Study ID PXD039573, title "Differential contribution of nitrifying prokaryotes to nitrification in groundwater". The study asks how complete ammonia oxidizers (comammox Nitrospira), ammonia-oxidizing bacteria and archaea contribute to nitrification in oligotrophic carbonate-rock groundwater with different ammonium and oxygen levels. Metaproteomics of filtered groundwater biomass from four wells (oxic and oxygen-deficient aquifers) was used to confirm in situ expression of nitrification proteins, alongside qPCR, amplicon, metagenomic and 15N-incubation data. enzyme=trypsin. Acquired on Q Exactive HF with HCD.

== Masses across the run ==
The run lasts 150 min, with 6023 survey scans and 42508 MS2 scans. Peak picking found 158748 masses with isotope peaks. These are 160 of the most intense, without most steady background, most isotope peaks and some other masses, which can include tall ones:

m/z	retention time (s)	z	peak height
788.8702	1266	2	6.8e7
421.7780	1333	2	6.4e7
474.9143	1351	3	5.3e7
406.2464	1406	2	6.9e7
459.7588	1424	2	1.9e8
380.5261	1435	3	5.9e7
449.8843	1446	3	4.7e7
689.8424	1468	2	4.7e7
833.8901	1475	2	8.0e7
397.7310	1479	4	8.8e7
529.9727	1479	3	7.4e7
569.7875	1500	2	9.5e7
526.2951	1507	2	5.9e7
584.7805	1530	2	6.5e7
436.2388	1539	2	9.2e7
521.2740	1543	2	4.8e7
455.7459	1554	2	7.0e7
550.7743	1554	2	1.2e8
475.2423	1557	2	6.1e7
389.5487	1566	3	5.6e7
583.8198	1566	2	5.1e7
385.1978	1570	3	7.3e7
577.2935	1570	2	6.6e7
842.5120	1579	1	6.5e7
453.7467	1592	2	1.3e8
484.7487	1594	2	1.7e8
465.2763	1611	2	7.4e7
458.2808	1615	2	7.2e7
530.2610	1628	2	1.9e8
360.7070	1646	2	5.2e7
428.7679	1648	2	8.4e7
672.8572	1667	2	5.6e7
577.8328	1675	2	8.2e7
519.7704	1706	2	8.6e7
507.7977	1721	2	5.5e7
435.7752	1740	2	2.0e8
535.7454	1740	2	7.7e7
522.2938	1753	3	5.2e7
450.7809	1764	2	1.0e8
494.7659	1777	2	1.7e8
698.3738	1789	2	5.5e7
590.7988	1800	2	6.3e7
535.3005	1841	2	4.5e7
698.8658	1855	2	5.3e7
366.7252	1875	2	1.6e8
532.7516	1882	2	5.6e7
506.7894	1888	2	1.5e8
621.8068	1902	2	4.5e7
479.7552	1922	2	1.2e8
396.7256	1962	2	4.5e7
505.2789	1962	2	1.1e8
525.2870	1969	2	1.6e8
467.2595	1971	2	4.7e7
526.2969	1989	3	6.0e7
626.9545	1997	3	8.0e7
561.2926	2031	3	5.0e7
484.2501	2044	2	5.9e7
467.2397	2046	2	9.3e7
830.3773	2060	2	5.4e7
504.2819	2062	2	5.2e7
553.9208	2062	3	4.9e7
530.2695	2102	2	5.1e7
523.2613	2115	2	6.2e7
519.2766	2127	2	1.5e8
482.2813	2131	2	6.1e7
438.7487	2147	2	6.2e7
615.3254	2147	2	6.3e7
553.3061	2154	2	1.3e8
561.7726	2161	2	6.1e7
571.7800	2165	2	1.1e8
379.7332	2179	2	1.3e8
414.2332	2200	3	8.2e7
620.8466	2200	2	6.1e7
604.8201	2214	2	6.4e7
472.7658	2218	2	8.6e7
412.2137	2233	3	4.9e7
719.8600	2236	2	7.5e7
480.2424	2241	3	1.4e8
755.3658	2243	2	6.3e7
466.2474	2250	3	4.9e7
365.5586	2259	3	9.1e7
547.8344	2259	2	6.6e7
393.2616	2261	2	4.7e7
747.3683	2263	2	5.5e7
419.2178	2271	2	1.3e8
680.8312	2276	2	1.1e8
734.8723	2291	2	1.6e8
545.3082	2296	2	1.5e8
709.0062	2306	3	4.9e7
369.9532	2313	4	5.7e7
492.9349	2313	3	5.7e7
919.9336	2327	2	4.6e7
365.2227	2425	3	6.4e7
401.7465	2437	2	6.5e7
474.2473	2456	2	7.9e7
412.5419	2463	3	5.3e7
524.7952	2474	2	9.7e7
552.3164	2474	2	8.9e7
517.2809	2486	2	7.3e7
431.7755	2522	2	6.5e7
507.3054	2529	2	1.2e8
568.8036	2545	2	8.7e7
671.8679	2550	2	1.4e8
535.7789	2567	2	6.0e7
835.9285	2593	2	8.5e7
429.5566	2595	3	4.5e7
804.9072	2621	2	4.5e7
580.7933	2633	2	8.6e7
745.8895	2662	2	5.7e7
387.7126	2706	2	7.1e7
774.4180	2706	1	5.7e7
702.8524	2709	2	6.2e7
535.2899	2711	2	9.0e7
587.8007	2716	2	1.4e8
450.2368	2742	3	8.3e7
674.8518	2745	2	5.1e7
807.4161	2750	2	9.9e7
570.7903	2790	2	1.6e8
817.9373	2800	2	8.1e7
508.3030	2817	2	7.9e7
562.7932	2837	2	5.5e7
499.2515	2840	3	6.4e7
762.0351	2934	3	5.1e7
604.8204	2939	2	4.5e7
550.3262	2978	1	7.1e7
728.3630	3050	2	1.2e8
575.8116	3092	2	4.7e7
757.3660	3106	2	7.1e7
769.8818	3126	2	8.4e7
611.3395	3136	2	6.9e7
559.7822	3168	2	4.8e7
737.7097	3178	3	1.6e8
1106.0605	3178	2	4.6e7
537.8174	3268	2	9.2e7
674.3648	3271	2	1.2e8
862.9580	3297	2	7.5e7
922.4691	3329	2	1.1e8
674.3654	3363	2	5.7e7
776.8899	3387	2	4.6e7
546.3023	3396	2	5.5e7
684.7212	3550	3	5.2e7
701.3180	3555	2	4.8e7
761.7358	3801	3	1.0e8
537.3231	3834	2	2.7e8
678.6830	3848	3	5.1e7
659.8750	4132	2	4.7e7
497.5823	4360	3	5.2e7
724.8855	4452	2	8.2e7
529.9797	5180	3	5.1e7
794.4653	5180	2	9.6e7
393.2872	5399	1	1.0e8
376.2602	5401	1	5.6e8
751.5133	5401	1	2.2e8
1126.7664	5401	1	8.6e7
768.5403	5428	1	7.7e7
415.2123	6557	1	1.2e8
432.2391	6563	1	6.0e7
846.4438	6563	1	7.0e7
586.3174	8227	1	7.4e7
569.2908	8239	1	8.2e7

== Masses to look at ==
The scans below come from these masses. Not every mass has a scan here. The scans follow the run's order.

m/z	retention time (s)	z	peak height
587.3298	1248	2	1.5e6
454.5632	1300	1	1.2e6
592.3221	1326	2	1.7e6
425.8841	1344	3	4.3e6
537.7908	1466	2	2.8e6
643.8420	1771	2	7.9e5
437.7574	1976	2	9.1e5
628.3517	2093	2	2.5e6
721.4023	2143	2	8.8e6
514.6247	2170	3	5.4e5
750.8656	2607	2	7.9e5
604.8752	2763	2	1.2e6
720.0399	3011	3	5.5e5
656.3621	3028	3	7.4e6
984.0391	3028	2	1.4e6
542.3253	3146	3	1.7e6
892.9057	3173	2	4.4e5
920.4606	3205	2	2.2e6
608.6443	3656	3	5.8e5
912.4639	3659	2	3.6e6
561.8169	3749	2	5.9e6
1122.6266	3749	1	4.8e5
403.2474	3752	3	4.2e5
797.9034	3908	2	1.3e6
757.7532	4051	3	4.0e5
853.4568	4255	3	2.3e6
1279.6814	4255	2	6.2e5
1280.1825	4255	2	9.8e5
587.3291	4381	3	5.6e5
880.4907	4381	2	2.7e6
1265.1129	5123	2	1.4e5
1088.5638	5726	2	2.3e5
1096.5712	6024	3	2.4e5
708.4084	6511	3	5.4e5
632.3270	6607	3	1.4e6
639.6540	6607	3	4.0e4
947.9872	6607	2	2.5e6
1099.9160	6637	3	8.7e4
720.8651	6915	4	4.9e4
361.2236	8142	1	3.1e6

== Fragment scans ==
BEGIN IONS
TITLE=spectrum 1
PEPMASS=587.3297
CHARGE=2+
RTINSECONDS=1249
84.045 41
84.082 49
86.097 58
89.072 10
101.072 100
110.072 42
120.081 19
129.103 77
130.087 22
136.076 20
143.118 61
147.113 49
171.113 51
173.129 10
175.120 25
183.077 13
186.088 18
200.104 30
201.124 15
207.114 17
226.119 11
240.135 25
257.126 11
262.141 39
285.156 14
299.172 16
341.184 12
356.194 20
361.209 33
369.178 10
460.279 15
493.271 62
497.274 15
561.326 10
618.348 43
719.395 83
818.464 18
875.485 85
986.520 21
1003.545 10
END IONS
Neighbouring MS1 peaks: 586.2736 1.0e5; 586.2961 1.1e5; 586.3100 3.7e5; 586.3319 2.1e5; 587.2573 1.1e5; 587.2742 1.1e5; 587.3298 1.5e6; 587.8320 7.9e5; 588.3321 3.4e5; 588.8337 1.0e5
Call: VAQGVTGTVVDK
How sure: 0.99
Alternative assignments: none
What each peak is: imm Q-NH3 84.045, imm K-NH3 84.082, imm Q 101.072, y1-H2O 129.103, y1-NH3 130.087, a2 143.118, y1 147.113, b2 171.113, internal-VT-CO 173.129, internal-QG 186.088, internal-AQ 200.104, internal-VT 201.124, internal-AQG 257.126, y2 262.141, internal-QGV 285.156, b3 299.172, b4 356.194, y3 361.209, y4 460.279, y10-H2O++ 493.271, y5 561.326, y6 618.348, y7 719.395, y8 818.464, y9 875.485, y10-NH3 986.520, y10 1003.545

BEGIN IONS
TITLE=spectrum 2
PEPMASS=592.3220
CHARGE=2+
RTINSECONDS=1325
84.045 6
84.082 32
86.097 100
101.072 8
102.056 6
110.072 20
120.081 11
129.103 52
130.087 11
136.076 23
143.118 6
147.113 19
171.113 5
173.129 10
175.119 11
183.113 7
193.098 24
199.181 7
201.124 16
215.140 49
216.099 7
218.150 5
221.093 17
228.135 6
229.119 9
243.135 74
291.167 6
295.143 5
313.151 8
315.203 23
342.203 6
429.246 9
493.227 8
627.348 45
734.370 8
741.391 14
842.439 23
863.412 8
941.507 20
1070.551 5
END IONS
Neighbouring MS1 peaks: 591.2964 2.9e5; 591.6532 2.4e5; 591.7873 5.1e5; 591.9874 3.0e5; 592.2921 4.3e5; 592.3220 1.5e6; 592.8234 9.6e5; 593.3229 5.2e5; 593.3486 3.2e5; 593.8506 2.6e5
Call: unknown

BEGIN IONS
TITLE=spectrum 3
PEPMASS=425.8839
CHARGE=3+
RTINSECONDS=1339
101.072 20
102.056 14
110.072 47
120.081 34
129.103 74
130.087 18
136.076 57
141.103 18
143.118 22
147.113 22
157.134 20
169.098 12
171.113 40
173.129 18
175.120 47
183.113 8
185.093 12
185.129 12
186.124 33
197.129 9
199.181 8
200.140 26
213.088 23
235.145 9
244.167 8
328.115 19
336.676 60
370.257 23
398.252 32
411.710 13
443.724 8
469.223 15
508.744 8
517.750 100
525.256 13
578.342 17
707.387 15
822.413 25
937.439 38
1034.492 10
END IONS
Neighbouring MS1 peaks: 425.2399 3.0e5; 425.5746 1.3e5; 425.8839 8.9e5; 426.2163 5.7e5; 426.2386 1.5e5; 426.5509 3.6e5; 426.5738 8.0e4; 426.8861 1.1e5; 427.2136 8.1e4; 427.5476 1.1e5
Call: IGAPDDEFQKR
How sure: 0.99
Alternative assignments: none
What each peak is: imm Q 101.072, imm E 102.056, imm F 120.081, a2 143.118, b2 171.113, y1 175.120, internal-PDD 328.115, y6++ 411.710, y7++ 469.223, y8-H2O++ 508.744, y8++ 517.750, y4 578.342, y5 707.387, y6 822.413, y7 937.439, y8 1034.492

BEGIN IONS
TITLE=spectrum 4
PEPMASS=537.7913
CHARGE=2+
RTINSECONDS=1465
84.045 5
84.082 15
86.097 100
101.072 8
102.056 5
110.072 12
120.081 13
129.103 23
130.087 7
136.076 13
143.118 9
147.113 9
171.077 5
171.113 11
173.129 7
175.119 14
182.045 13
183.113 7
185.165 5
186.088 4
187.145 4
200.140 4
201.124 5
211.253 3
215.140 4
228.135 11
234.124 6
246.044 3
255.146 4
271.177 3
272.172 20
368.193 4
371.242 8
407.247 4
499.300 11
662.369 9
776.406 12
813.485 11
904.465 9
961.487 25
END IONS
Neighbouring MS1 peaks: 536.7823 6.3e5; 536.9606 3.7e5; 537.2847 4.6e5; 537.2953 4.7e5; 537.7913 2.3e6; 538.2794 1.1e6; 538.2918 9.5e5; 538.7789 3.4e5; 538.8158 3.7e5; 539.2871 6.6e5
Call: IGGANYQVPR
How sure: 0.99
Alternative assignments: none
What each peak is: imm Q-NH3 84.045, imm L/I 86.097, imm Q 101.072, imm Y 136.076, a2 143.118, b2 171.113, y1 175.119, internal-AN 186.088, a3 200.140, b3 228.135, y2-NH3 255.146, y2 272.172, y3 371.242, y4 499.300, y5 662.369, y6 776.406, y8 904.465, y9 961.487

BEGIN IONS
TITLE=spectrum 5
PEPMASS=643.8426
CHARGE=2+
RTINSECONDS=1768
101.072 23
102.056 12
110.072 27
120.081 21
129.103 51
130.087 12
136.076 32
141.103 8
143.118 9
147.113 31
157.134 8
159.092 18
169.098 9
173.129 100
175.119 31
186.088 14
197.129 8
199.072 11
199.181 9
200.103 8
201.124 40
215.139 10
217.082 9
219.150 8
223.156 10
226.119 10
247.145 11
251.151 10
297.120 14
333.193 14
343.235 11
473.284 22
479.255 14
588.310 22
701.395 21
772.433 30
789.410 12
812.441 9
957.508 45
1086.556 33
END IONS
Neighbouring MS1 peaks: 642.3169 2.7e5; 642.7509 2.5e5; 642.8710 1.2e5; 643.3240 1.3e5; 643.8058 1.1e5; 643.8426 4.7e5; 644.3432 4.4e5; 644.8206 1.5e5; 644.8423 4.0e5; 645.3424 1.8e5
Call: TVEGQALDINAR
How sure: 0.99
Alternative assignments: none
What each peak is: imm Q 101.072, imm E 102.056, a2 173.129, y1 175.119, internal-GQ 186.088, internal-QA 200.103, b2 201.124, y4 473.284, y9++ 479.255, y5 588.310, y6 701.395, y7 772.433, y9 957.508, y10 1086.556

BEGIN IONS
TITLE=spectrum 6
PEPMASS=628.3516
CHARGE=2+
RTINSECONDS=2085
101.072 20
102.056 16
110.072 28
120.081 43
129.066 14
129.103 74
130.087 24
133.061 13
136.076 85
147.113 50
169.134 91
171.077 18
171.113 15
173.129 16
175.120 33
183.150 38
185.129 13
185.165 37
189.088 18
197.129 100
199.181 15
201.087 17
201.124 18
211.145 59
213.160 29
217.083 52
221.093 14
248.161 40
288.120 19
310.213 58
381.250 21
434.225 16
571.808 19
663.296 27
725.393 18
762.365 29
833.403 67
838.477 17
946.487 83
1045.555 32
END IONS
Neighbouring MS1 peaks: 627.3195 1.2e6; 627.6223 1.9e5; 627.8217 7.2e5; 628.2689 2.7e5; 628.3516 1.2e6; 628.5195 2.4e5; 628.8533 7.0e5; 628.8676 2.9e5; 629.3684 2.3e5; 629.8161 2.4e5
Call: IPVIAVNDADTK
How sure: 0.99
Alternative assignments: none
What each peak is: y1-H2O 129.103, y1-NH3 130.087, y1 147.113, a2 183.150, b2 211.145, y2 248.161, internal-ADT 288.120, b3 310.213, internal-PVIA 381.250, y4 434.225, y11++ 571.808, y6 663.296, y7 762.365, y8 833.403, y9 946.487, y10 1045.555

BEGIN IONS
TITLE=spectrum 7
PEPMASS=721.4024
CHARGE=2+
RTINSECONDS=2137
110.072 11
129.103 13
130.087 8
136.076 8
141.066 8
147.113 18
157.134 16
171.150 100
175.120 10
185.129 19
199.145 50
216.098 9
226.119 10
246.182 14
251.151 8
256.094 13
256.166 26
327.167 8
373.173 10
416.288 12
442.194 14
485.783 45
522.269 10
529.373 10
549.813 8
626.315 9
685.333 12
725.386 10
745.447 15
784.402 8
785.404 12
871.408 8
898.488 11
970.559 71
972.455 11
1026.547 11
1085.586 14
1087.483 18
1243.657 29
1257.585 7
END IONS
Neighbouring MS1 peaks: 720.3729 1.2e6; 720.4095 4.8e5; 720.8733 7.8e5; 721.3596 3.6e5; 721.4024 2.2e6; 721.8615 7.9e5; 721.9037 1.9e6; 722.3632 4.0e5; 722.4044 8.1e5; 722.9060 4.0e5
Call: VVGTDPQTDIAVVK
How sure: 0.99
Alternative assignments: none
What each peak is: y1-H2O 129.103, y1-NH3 130.087, y1 147.113, internal-IA-CO 157.134, a2 171.150, internal-IA 185.129, b2 199.145, internal-PQ 226.119, y2 246.182, b3 256.166, internal-PQT 327.167, internal-VGTD 373.173, y4 416.288, internal-TDPQ 442.194, y9++ 485.783, y5 529.373, internal-PQTDIA 626.315, y7 745.447, y9 970.559, y10 1085.586, y12 1243.657

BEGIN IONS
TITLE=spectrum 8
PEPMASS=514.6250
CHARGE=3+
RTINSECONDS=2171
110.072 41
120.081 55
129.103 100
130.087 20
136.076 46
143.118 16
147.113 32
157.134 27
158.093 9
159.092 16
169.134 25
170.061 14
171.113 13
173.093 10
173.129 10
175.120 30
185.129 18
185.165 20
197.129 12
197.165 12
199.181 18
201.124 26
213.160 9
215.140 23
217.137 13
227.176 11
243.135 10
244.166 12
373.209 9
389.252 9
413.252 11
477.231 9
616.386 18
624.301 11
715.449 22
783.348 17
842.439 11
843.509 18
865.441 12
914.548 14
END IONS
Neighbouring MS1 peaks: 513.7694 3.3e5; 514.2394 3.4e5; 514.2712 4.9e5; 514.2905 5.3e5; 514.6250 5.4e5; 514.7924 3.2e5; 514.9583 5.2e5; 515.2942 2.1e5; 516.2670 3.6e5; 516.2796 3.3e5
Call: KLPSHLLQFSQDK selected as M+1
How sure: 0.85
Alternative assignments: anything else, 0.15
What each peak is: imm H 110.072, imm F 120.081, y1-H2O 129.103, y1-NH3 130.087, y1 147.113, y4 477.231, y5 624.301, y7 865.441

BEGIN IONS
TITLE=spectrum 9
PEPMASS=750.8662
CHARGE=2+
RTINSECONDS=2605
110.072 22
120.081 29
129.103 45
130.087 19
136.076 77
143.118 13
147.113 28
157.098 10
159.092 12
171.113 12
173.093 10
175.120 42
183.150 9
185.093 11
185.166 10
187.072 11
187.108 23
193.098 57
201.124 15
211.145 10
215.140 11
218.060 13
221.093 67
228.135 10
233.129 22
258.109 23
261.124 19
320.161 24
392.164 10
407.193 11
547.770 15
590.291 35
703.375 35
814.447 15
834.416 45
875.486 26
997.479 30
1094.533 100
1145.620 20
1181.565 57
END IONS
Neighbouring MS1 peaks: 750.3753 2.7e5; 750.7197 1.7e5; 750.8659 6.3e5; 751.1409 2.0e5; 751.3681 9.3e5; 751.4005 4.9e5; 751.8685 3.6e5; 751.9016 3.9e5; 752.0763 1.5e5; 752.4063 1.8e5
Call: unidentified

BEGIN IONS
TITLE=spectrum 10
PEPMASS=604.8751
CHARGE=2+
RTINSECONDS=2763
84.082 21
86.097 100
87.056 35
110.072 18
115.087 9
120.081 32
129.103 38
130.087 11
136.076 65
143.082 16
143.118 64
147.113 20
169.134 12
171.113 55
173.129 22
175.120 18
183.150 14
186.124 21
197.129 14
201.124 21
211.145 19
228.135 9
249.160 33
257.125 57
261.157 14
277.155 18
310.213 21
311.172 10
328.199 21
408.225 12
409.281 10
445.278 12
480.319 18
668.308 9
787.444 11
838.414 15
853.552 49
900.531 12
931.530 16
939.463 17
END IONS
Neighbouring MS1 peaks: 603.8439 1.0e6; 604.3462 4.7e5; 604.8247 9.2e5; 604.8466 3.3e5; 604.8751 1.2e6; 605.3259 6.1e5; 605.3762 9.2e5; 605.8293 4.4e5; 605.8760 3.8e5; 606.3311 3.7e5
Call: AANVPIVVALNK
How sure: 0.99
Alternative assignments: none
What each peak is: imm K-NH3 84.082, imm L/I 86.097, imm N 87.056, a2 115.087, y1-H2O 129.103, y1-NH3 130.087, b2 143.082, y1 147.113, b3 257.125, y2 261.157, internal-VPI 310.213, internal-NVP 311.172, internal-VPIV 409.281, y4 445.278, internal-PIVVA 480.319, y8 853.552

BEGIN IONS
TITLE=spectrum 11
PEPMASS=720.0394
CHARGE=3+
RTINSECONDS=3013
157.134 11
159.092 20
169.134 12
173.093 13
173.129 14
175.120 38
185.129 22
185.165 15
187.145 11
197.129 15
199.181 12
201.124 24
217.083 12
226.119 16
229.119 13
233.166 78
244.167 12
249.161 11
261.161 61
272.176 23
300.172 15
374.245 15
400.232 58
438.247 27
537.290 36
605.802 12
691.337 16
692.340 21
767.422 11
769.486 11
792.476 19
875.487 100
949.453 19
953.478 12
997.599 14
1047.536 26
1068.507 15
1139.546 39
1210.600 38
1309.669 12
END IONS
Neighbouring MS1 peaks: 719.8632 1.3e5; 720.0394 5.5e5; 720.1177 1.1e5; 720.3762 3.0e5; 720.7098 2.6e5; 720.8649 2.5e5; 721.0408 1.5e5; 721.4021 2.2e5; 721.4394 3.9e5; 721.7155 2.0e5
Call: not identified

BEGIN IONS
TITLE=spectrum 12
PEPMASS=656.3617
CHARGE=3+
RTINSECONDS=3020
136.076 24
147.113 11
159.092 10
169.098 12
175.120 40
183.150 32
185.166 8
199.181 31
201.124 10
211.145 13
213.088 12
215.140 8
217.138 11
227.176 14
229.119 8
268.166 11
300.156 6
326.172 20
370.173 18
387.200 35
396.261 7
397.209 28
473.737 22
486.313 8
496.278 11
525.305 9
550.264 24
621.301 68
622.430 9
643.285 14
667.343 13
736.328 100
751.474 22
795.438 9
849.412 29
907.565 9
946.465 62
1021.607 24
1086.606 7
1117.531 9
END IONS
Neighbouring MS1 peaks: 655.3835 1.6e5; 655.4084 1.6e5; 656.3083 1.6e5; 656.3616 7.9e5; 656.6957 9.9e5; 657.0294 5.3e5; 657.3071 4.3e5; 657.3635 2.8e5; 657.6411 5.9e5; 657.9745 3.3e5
Call: LLKPAVEVGNPLDAYPDR
How sure: 0.99
Alternative assignments: none
What each peak is: imm Y 136.076, internal-PA 169.098, y1 175.120, internal-PL-CO 183.150, a2 199.181, internal-VE-CO 201.124, internal-PL 211.145, internal-PD 213.088, b2 227.176, internal-VE 229.119, internal-PAV 268.166, internal-AVE 300.156, internal-PLD 326.172, y3-NH3 370.173, y3 387.200, internal-KPAV 396.261, internal-PAVE 397.209, y8++ 473.737, internal-PAVEV 496.278, y4 550.264, y5 621.301, b6 622.430, y6 736.328, b7 751.474, y7 849.412, b9 907.565, y8 946.465, b10 1021.607, y10 1117.531

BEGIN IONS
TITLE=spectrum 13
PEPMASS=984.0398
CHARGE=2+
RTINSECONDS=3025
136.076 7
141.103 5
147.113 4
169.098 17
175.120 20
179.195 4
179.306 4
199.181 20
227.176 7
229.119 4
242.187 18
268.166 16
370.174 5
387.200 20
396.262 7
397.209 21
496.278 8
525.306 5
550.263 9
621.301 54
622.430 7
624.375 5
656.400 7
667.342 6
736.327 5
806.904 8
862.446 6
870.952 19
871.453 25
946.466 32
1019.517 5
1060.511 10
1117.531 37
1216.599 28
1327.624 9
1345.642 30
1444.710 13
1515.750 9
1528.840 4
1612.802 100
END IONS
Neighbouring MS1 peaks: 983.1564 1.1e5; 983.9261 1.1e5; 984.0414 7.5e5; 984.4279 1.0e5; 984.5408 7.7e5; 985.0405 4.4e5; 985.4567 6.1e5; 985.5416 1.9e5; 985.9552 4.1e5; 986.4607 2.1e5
Same neutral mass as scan 12, at another charge and at about the same time. The peaks in common include that scan's b6, y1, y3, y4, y5, y6, y8 and y10.
Call: LLKPAVEVGNPLDAYPDR
How sure: 0.99
Alternative assignments: none
What each peak is: imm Y 136.076, internal-PA-CO 141.103, internal-PA 169.098, y1 175.120, a2 199.181, b2 227.176, internal-VE 229.119, internal-LK 242.187, internal-PAV 268.166, y3-NH3 370.174, y3 387.200, internal-KPAV 396.262, internal-PAVE 397.209, internal-PAVEV 496.278, y4 550.263, y5 621.301, b6 622.430, y6 736.327, y15++ 806.904, y16-NH3++ 862.446, y16++ 870.952, y16++ isotope 871.453, y8 946.466, y9 1060.511, y10 1117.531, y11 1216.599, y12-H2O 1327.624, y12 1345.642, y13 1444.710, y14 1515.750, y15 1612.802

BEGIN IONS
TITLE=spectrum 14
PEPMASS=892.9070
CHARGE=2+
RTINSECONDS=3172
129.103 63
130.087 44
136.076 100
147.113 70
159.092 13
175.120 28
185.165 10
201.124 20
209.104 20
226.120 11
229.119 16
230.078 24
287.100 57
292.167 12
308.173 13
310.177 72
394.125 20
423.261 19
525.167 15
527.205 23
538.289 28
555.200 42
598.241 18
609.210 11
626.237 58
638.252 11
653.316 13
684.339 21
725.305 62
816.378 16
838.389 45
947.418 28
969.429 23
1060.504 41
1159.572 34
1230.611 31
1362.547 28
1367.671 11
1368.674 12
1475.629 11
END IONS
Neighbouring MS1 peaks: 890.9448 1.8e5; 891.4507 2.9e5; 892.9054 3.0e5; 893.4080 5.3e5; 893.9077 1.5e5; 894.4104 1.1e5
Call: unassigned

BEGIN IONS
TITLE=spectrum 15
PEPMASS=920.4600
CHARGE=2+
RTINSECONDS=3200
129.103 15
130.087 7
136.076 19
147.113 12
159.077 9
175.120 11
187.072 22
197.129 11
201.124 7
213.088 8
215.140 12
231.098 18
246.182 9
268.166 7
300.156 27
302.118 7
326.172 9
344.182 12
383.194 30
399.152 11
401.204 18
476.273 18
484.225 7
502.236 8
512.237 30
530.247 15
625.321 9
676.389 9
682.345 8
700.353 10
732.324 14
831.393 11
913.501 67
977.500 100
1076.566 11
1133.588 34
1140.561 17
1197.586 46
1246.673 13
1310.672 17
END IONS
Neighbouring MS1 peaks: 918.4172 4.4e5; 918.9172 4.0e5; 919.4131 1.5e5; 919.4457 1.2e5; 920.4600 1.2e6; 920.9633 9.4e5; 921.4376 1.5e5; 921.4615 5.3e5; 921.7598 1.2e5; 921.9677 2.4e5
Call: DALTELGYPGM(ox)TVTEVK
How sure: 0.90
Alternative assignments: DALTELGYP(ox)GMTVTEVK, 0.10
What each peak is for the leading candidate: y1-H2O 129.103, y1-NH3 130.087, imm Y 136.076, y1 147.113, a2 159.077, b2 187.072, internal-LT-H2O 197.129, internal-TV 201.124, internal-TE-H2O 213.088, internal-LT 215.140, internal-TE 231.098, y2 246.182, b3 300.156, internal-PGM(ox) 302.118, internal-LTE-H2O 326.172, internal-LTE 344.182, b4-H2O 383.194, b4 401.204, y4 476.273, internal-PGM(ox)TV 502.236, b5-H2O 512.237, b5 530.247, b6-H2O 625.321, y6 676.389, b7-H2O 682.345, b7 700.353, y9-CH4SO 913.501, y9 977.500, y10-CH4SO 1076.566, y11-CH4SO 1133.588, y10 1140.561, y11 1197.586, y12-CH4SO 1246.673, y12 1310.672

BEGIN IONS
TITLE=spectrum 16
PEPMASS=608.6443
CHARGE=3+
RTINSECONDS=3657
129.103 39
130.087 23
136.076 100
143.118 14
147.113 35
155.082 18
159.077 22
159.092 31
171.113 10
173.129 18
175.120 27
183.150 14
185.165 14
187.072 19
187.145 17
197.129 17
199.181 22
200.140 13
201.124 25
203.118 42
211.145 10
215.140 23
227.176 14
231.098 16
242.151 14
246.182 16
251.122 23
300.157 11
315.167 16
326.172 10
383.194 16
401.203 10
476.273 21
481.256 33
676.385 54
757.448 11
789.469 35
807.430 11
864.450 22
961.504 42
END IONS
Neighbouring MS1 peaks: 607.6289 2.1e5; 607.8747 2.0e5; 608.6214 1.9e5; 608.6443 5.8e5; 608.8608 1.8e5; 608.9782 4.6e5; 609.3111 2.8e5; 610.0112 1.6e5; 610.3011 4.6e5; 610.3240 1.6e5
Compared with scan 15, this peptide measures about 15.99 Da lighter. The peaks in common include that scan's b2, b3, b4, y1, y2, y4 and y6. Shifted by that mass: that scan's y9 to 961.504.
Call: DALTELGYPGMTVTEVK
How sure: 0.99
Alternative assignments: none
What each peak is: y1-H2O 129.103, y1-NH3 130.087, imm Y 136.076, internal-LG-CO 143.118, y1 147.113, internal-PG 155.082, a2 159.077, internal-LG 171.113, internal-TV-CO 173.129, b2 187.072, internal-LT-CO 187.145, internal-LT-H2O 197.129, internal-TV 201.124, internal-LT 215.140, internal-TE 231.098, y2 246.182, b3 300.157, b4-H2O 383.194, b4 401.203, y4 476.273, y9++ 481.256, y6 676.385, y7 807.430, y8 864.450, y9 961.504

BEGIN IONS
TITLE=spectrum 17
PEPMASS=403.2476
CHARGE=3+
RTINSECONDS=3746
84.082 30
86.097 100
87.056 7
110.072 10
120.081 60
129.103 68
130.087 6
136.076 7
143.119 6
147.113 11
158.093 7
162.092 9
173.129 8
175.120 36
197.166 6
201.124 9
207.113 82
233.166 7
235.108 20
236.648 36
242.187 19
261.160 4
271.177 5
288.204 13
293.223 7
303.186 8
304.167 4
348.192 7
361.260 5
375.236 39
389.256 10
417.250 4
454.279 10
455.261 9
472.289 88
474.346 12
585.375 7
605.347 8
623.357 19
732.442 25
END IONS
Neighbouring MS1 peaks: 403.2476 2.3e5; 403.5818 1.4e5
Call: SFLKFLPSIR
How sure: 0.99
Alternative assignments: none
What each peak is: imm K-NH3 84.082, imm L/I 86.097, imm F 120.081, y1-NH3 158.093, internal-SI-CO 173.129, y1 175.120, internal-SI 201.124, a2 207.113, internal-FL-CO 233.166, b2 235.108, y4++ 236.648, internal-LK 242.187, internal-FL 261.160, y2-NH3 271.177, y2 288.204, b3 348.192, y3 375.236, internal-FLK 389.256, b7++ 417.250, y4-H2O 454.279, y4-NH3 455.261, y4 472.289, y5 585.375, b5-H2O 605.347, b5 623.357, y6 732.442

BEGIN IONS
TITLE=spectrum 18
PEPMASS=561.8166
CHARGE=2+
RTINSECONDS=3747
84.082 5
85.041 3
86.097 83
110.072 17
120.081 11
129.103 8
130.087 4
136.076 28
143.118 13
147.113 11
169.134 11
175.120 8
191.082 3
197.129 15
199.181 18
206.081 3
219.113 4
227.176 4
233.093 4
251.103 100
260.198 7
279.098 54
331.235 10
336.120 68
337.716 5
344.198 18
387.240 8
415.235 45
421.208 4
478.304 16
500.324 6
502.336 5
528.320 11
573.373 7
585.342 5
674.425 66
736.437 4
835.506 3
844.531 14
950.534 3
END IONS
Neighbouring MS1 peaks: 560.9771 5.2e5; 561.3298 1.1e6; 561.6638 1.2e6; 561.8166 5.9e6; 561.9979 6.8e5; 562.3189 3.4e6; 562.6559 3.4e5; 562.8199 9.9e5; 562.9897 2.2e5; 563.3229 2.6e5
Call: DYGIPVFAIK
How sure: 0.99
Alternative assignments: none
What each peak is: imm K-NH3 84.082, imm L/I 86.097, imm F 120.081, y1-H2O 129.103, y1-NH3 130.087, imm Y 136.076, y1 147.113, internal-PV-CO 169.134, internal-PV 197.129, internal-FA 219.113, a2 251.103, y2 260.198, b2 279.098, y3 331.235, b3 336.120, y6++ 337.716, internal-PVF 344.198, internal-PVFA 415.235, y4 478.304, internal-PVFAI 528.320, y6 674.425, y8 844.531

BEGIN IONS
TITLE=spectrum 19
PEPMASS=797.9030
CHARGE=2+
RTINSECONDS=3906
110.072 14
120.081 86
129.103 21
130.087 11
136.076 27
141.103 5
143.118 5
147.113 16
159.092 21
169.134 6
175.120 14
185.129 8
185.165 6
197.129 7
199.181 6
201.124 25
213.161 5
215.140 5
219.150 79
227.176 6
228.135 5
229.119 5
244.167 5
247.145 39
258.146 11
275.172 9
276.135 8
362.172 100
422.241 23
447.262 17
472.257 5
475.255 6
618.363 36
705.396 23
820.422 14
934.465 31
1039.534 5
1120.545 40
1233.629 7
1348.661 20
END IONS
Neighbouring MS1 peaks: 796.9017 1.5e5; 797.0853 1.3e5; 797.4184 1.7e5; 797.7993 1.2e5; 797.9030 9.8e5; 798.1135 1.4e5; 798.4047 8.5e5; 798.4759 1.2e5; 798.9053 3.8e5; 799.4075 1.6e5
Call: FVDIWNN(deam)SPVFQK
How sure: 0.98
Alternative assignments: none
What each peak is: imm F 120.081, y1-H2O 129.103, y1-NH3 130.087, y1 147.113, imm W 159.092, internal-PV-CO 169.134, internal-PV 197.129, internal-DI-CO 201.124, a2 219.150, internal-DI 229.119, b2 247.145, y2-NH3 258.146, y2 275.172, internal-FQ 276.135, b3 362.172, y3 422.241, a4 447.262, internal-PVFQ 472.257, b4 475.255, y5 618.363, y6 705.396, y7 820.422, y8 934.465, y9 1120.545, y10 1233.629, y11 1348.661

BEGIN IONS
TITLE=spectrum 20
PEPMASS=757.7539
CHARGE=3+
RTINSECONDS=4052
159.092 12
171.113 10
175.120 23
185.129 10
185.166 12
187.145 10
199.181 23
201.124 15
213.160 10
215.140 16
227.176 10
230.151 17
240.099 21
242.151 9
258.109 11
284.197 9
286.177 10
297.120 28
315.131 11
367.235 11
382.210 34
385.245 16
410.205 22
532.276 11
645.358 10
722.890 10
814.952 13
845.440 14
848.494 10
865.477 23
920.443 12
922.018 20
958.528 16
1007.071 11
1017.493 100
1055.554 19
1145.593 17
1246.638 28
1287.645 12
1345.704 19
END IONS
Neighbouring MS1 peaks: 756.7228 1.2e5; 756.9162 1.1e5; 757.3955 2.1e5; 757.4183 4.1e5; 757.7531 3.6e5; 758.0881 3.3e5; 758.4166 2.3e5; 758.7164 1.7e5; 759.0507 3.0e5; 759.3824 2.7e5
Call: EQGILTIAVVTKPFGFEGAHR selected as M+1
How sure: 0.99
Alternative assignments: none
What each peak is: internal-GI 171.113, y1 175.120, internal-IA 185.129, internal-LT-CO 187.145, internal-IL-CO 199.181, internal-VT 201.124, internal-LT 215.140, internal-IL 227.176, internal-TK 230.151, b2-H2O 240.099, b2 258.109, internal-GIL 284.197, internal-TIA 286.177, b3-H2O 297.120, b3 315.131, internal-GILT 385.245, b4-H2O 410.205, y13++ 722.890, y15++ 814.952, y16++ 865.477, y8 920.443, y17++ 922.018, y19++ 1007.071, y9 1017.493, y10 1145.593, y11 1246.638, y12 1345.704

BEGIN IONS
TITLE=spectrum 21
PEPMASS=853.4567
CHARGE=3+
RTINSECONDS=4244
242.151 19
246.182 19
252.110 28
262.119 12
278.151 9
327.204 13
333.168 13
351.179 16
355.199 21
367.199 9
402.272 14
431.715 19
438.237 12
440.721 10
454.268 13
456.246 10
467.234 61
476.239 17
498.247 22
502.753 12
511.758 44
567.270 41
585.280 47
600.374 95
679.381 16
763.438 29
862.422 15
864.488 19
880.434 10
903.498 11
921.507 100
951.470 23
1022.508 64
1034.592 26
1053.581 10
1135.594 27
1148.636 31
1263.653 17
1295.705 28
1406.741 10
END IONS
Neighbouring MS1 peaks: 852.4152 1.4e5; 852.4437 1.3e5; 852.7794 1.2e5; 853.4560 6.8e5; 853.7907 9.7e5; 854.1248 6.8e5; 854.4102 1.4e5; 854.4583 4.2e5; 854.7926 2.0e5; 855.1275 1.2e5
Call: HNVFSPPTAALQFNLGTYPTGVVK
How sure: 0.99
Alternative assignments: none
What each peak is: internal-LQ 242.151, y2 246.182, b2 252.110, internal-FN 262.119, b3-H2O 333.168, b3 351.179, internal-PTGV 355.199, internal-PPTA 367.199, y4 402.272, b8-H2O++ 431.715, internal-PPTAA 438.237, b8++ 440.721, internal-PTAAL 454.268, b9-H2O++ 467.234, b9++ 476.239, b4 498.247, b10-H2O++ 502.753, b10++ 511.758, b5-H2O 567.270, b5 585.280, y6 600.374, y7 763.438, b8-H2O 862.422, y8 864.488, b8 880.434, y9-H2O 903.498, y9 921.507, b9 951.470, b10 1022.508, y10 1034.592, b11 1135.594, y11 1148.636, b12 1263.653, y12 1295.705, y13-NH3 1406.741

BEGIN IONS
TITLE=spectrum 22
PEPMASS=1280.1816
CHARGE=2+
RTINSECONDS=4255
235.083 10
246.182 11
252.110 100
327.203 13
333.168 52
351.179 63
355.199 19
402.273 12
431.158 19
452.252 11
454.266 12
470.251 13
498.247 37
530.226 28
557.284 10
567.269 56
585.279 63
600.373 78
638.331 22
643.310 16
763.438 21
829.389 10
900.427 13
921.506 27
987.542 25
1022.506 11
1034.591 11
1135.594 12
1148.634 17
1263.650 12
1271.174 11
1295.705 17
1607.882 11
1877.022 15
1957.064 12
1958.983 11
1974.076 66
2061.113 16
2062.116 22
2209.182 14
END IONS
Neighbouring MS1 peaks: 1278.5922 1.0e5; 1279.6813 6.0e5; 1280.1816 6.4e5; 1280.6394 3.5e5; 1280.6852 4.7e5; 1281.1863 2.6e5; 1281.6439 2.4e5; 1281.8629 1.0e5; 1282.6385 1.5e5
Call: HNVFSPPTAALQFNLGTYPTGVVK selected as M+1
How sure: 0.99
Alternative assignments: none
What each peak is: b2-NH3 235.083, y2 246.182, b2 252.110, b3-H2O 333.168, b3 351.179, internal-PTGV 355.199, y4 402.273, internal-PTAAL 454.266, a4 470.251, b4 498.247, a5 557.284, b5-H2O 567.269, b5 585.279, y6 600.373, y7 763.438, y9 921.506, y19++ 987.542, b10 1022.506, y10 1034.591, b11 1135.594, y11 1148.634, b12 1263.650, prec-NH3++ 1271.174, y12 1295.705, y15 1607.882, y18 1877.022, y19-NH3 1957.064, b18 1958.983, y19 1974.076, y20 2061.113, y20 isotope 2062.116

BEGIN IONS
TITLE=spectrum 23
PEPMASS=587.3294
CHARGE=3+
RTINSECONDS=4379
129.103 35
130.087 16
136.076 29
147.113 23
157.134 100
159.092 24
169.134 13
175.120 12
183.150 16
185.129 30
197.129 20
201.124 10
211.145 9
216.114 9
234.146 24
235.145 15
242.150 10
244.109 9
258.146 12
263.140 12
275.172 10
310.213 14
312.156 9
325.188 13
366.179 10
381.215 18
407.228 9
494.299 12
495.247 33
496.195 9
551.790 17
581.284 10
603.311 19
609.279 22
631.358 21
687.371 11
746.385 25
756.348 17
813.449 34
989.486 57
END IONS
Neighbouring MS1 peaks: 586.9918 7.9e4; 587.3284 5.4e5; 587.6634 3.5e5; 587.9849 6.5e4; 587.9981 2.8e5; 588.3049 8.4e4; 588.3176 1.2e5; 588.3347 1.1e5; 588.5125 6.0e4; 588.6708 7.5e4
Call: VYIDPVLFPINVDQK
How sure: 0.90
Alternative assignments: none
What each peak is: y1-H2O 129.103, y1-NH3 130.087, imm Y 136.076, y1 147.113, a2 235.145, y2-NH3 258.146, b2 263.140, y2 275.172, internal-PVL 310.213, internal-DPV 312.156, internal-PIN 325.188, y7++ 407.228, y5 603.311, b6 687.371, y7 813.449

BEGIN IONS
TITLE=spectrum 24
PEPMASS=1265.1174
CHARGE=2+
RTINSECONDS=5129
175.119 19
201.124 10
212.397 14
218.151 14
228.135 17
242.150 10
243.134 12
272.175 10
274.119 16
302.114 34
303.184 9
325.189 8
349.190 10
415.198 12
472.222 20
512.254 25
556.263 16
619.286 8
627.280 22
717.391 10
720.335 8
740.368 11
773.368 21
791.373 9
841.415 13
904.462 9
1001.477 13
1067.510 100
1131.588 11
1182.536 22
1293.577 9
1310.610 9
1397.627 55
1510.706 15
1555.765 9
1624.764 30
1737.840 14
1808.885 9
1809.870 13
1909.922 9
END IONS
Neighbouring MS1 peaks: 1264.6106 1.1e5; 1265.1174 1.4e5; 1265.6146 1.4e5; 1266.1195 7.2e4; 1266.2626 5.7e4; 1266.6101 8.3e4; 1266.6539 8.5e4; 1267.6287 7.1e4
Call: DWLGFTALNISQDPETLDYMAK selected as M+1
How sure: 0.99
Alternative assignments: none
What each peak is: y2-NH3 201.124, y2 218.151, internal-LN 228.135, a2 274.119, b2 302.114, y3 349.190, b3 415.198, b4 472.222, y4 512.254, internal-PETLD 556.263, b5 619.286, y5 627.280, b6 720.335, y6 740.368, b7-H2O 773.368, b7 791.373, y7 841.415, b8 904.462, b9-NH3 1001.477, y9 1067.510, b10 1131.588, y10 1182.536, y11-NH3 1293.577, y11 1310.610, y12 1397.627, y13 1510.706, y14 1624.764, y15 1737.840, y16 1808.885, y17 1909.922

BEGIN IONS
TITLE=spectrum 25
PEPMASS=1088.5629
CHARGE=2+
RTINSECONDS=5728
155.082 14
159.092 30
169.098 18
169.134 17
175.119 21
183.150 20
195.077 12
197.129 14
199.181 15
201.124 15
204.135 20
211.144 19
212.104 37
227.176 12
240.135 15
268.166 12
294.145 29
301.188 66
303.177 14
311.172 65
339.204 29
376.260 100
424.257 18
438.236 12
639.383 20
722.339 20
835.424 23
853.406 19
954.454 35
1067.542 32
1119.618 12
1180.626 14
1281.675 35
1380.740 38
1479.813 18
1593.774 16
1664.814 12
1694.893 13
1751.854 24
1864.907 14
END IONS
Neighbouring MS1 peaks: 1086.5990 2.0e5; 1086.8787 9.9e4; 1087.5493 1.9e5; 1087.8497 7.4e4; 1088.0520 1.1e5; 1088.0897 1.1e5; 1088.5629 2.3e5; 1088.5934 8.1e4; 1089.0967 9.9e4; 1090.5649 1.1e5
Call: NPVLSAEDTEGLILSMLDEK selected as M+2
How sure: 0.90
Alternative assignments: none
What each peak is: b2-NH3 195.077, b2 212.104, b3-NH3 294.145, b3 311.172, b4 424.257, y6 722.339, y7 835.424

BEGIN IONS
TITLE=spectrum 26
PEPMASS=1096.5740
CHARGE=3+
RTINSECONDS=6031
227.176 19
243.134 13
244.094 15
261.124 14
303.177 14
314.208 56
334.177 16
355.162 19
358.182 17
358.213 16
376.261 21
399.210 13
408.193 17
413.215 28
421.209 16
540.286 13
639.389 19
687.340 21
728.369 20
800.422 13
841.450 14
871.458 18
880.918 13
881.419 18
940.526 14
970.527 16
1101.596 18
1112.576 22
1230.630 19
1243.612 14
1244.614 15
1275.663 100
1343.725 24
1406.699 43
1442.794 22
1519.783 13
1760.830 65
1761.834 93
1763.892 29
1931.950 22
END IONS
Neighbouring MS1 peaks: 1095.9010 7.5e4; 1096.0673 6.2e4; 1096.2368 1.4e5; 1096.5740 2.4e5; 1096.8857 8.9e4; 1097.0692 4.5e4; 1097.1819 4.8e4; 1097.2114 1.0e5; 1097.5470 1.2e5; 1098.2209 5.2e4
Call: SILLEPIM(ox)SLEIAVPEQYMGDVISEIHSR selected as M+2
How sure: 0.90
Alternative assignments: none
What each peak is: b3 314.208, internal-PEQ 355.162, internal-PIM(ox) 358.182, y3 399.210, internal-PIM(ox)SLE 687.340, y6 728.369, y7 841.450, y15++ 880.918, y15++ isotope 881.419, y8 940.526, y10 1112.576, y11 1243.612, y11 isotope 1244.614, y15 1760.830, y15 isotope 1761.834

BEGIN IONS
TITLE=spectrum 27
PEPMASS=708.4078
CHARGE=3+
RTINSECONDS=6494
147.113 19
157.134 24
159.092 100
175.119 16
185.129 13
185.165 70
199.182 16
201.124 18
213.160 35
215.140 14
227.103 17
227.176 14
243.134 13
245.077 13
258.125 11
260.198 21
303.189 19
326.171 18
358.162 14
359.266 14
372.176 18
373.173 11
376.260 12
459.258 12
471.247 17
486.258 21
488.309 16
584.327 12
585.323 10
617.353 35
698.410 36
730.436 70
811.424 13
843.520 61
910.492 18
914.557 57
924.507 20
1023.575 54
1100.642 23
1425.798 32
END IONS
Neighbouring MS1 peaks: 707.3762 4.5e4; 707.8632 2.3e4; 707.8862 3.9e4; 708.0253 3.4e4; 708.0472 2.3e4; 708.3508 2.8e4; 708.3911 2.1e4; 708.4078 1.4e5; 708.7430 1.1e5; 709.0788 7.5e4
Call: LVDEKIPEVWAILEEVIK
How sure: 0.99
Alternative assignments: none
What each peak is: y1 147.113, internal-AI-CO 157.134, imm W 159.092, internal-AI 185.129, a2 185.165, internal-IL-CO 199.182, b2 213.160, internal-LE-CO 215.140, internal-PE 227.103, internal-IL 227.176, internal-LE 243.134, internal-DE 245.077, internal-WA 258.125, y2 260.198, internal-PEV 326.171, internal-EEV 358.162, y3 359.266, internal-LEE 372.176, internal-DEK 373.173, internal-LEEV 471.247, internal-DEKI 486.258, y4 488.309, b5 585.323, y5 617.353, b6 698.410, y6 730.436, y7 843.520, y8 914.557, b8 924.507, b9 1023.575, y9 1100.642, y12 1425.798

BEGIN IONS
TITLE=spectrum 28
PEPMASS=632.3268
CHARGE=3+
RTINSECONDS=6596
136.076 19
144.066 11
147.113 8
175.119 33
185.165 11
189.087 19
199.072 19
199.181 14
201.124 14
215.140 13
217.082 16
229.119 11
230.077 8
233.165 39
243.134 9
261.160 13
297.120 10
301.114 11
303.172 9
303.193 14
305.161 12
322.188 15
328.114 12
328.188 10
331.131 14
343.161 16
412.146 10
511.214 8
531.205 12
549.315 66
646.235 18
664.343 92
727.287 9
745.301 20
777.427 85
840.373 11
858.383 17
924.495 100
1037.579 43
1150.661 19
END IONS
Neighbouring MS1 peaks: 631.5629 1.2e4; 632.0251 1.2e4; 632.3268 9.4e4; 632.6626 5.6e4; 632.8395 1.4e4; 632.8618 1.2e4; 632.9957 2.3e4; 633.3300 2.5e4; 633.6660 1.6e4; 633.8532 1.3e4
Call: DTEGQDVLLFIDNIFR
How sure: 0.99
Alternative assignments: none
What each peak is: y1 175.119, a2 189.087, b2-H2O 199.072, internal-ID-CO 201.124, b2 217.082, internal-ID 229.119, internal-DN 230.077, internal-LF-CO 233.165, internal-LF 261.160, internal-GQD 301.114, y2-NH3 305.161, y2 322.188, b3-H2O 328.114, internal-DVL 328.188, internal-QDV 343.161, b5 531.205, y4 549.315, b6 646.235, y5 664.343, b7-H2O 727.287, b7 745.301, y6 777.427, b8-H2O 840.373, b8 858.383, y7 924.495, y8 1037.579, y9 1150.661

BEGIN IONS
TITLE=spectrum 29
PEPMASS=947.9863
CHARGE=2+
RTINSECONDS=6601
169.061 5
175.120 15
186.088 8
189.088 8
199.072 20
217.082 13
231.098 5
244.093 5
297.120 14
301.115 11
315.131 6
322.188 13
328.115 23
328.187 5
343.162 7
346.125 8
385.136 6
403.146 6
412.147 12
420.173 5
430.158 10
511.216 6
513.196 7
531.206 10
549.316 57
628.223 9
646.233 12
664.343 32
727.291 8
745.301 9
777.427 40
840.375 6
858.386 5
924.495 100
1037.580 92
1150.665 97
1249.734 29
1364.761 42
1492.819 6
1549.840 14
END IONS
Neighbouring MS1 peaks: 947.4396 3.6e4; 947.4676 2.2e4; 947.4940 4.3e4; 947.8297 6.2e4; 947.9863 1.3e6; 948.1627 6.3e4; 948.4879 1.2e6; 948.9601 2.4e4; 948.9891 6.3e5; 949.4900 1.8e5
Same neutral mass as scan 28, in a different charge state and at about the same time. The peaks in common include that scan's y1, y2, y4, y5, y6, y7, y8 and y9.
Call: DTEGQDVLLFIDNIFR
How sure: 0.99
Alternative assignments: none
What each peak is: y1 175.120, internal-GQ 186.088, a2 189.088, b2-H2O 199.072, b2 217.082, internal-TE 231.098, internal-QD 244.093, internal-EGQ-H2O 297.120, internal-GQD 301.115, internal-EGQ 315.131, y2 322.188, b3-H2O 328.115, internal-DVL 328.187, internal-QDV 343.162, b3 346.125, b4-H2O 385.136, b4 403.146, internal-EGQD 430.158, b5-H2O 513.196, b5 531.206, y4 549.316, b6-H2O 628.223, b6 646.233, y5 664.343, b7-H2O 727.291, b7 745.301, y6 777.427, b8-H2O 840.375, b8 858.386, y7 924.495, y8 1037.580, y9 1150.665, y10 1249.734, y11 1364.761, y12 1492.819, y13 1549.840

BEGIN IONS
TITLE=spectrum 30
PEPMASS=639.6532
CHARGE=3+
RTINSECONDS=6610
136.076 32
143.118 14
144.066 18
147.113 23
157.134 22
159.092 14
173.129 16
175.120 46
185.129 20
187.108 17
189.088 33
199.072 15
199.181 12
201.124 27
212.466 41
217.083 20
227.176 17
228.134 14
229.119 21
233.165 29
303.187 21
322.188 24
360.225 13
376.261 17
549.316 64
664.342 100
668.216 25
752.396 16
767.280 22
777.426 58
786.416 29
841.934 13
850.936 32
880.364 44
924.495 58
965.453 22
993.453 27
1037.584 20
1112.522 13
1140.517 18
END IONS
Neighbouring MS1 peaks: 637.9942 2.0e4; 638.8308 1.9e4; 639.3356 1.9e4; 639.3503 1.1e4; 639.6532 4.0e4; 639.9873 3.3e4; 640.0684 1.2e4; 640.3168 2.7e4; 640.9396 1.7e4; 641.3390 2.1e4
Against scan 28, this peptide measures about 21.98 Da heavier. Recurring here: that scan's b2, y1, y2, y4, y5, y6, y7 and y8. Shifted by that mass: that scan's b6 to 668.216, b7 to 767.280, b8 to 880.364.
Call: DTEGQDVLLFIDNIFR plus a sodium ion in place of a proton (+21.982 Da), site not determined
How sure: 0.90
Alternative assignments: none
What each peak is: y1 175.120, a2 189.088, b2-H2O 199.072, internal-LL-CO 199.181, internal-ID-CO 201.124, b2 217.083, internal-LL 227.176, internal-NI 228.134, internal-ID 229.119, y2 322.188, y4 549.316, y5 664.342, b6 668.216, b7 767.280, y6 777.426, y13++ 786.416, y14-H2O++ 841.934, y14++ 850.936, b8 880.364, y7 924.495, a9 965.453, b9 993.453, y8 1037.584, a10 1112.522, b10 1140.517

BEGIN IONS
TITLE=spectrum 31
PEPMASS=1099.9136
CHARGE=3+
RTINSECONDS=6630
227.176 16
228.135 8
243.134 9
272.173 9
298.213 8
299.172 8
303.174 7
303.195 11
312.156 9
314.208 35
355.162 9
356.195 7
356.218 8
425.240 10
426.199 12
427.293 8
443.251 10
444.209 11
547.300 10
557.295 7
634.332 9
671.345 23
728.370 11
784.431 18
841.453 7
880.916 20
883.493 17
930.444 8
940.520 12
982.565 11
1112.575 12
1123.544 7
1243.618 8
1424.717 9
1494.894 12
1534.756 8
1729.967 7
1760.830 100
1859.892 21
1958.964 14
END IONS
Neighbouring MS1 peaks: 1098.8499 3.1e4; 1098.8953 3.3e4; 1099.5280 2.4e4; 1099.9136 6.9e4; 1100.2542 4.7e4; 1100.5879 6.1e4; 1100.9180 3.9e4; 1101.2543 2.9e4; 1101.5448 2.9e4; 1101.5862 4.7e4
Call: SILLE(me)PIMSLE(me)IAVPEQYMGDVISEIHSR
How sure: 0.35
Alternative assignments: anything else, 0.65
What each peak is: internal-IL 227.176, internal-EI 243.134, b3 314.208, internal-PEQ 355.162, b4 427.293, internal-ISEI 443.251, y6 728.370, y7 841.453, y15++ 880.916, y16++ 930.444, y8 940.520, y10 1112.575, y11 1243.618, y13 1534.756, y15 1760.830, y16 1859.892

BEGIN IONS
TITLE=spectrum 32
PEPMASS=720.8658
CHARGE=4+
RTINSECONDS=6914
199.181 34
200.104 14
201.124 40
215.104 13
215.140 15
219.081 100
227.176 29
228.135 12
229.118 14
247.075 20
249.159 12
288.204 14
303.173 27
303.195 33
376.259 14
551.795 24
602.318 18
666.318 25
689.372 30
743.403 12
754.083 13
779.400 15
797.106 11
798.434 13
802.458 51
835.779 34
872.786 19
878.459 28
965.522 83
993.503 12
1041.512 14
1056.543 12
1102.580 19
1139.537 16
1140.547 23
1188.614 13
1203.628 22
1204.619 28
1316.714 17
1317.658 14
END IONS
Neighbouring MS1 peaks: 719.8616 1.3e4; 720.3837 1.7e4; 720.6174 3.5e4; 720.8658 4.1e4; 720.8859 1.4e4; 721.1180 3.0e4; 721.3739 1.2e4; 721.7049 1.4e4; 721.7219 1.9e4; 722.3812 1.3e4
Call: DMEDELRPIGMYLITHYIWNTIR selected as M+1
How sure: 0.90
Alternative assignments: none
What each peak is: internal-LI-CO 199.181, internal-IT 215.140, a2 219.081, internal-LI 227.176, b2 247.075, y2 288.204, y8++ 551.795, y9++ 602.318, y5 689.372, y18+++ 754.083, y19+++ 797.106, y6 802.458, y21+++ 878.459, y7 965.522, y8 1102.580, y9 1203.628, y10 1316.714

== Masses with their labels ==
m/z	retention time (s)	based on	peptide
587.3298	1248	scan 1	VAQGVTGTVVDK
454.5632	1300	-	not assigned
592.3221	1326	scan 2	not assigned
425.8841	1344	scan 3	IGAPDDEFQKR
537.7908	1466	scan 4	IGGANYQVPR
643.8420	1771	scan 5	TVEGQALDINAR
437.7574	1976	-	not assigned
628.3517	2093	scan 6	IPVIAVNDADTK
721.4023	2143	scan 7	VVGTDPQTDIAVVK
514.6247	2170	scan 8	KLPSHLLQFSQDK selected as M+1
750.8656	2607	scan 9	not assigned
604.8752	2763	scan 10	AANVPIVVALNK
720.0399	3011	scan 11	not assigned
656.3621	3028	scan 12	LLKPAVEVGNPLDAYPDR
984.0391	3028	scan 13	LLKPAVEVGNPLDAYPDR
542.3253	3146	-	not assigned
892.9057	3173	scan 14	not assigned
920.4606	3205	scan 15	DALTELGYPGM(ox)TVTEVK (site uncertain)
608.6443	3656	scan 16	DALTELGYPGMTVTEVK
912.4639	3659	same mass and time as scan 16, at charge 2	DALTELGYPGMTVTEVK
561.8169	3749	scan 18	DYGIPVFAIK
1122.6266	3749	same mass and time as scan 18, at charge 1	DYGIPVFAIK
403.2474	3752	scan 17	SFLKFLPSIR
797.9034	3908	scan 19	FVDIWNN(deam)SPVFQK
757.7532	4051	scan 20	EQGILTIAVVTKPFGFEGAHR selected as M+1
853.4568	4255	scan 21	HNVFSPPTAALQFNLGTYPTGVVK
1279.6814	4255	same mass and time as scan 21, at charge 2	HNVFSPPTAALQFNLGTYPTGVVK
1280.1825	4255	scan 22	HNVFSPPTAALQFNLGTYPTGVVK selected as M+1
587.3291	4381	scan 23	VYIDPVLFPINVDQK
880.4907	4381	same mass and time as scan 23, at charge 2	VYIDPVLFPINVDQK
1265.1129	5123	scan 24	DWLGFTALNISQDPETLDYMAK selected as M+1
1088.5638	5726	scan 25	NPVLSAEDTEGLILSMLDEK selected as M+2
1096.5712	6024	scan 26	SILLEPIM(ox)SLEIAVPEQYMGDVISEIHSR selected as M+2
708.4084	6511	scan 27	LVDEKIPEVWAILEEVIK
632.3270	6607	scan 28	DTEGQDVLLFIDNIFR
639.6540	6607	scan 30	DTEGQDVLLFIDNIFR + a sodium ion in place of a proton (+21.982 Da) (site open)
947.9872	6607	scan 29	DTEGQDVLLFIDNIFR
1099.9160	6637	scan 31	SILLE(me)PIMSLE(me)IAVPEQYMGDVISEIHSR (only a guess)
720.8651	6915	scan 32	DMEDELRPIGMYLITHYIWNTIR selected as M+1
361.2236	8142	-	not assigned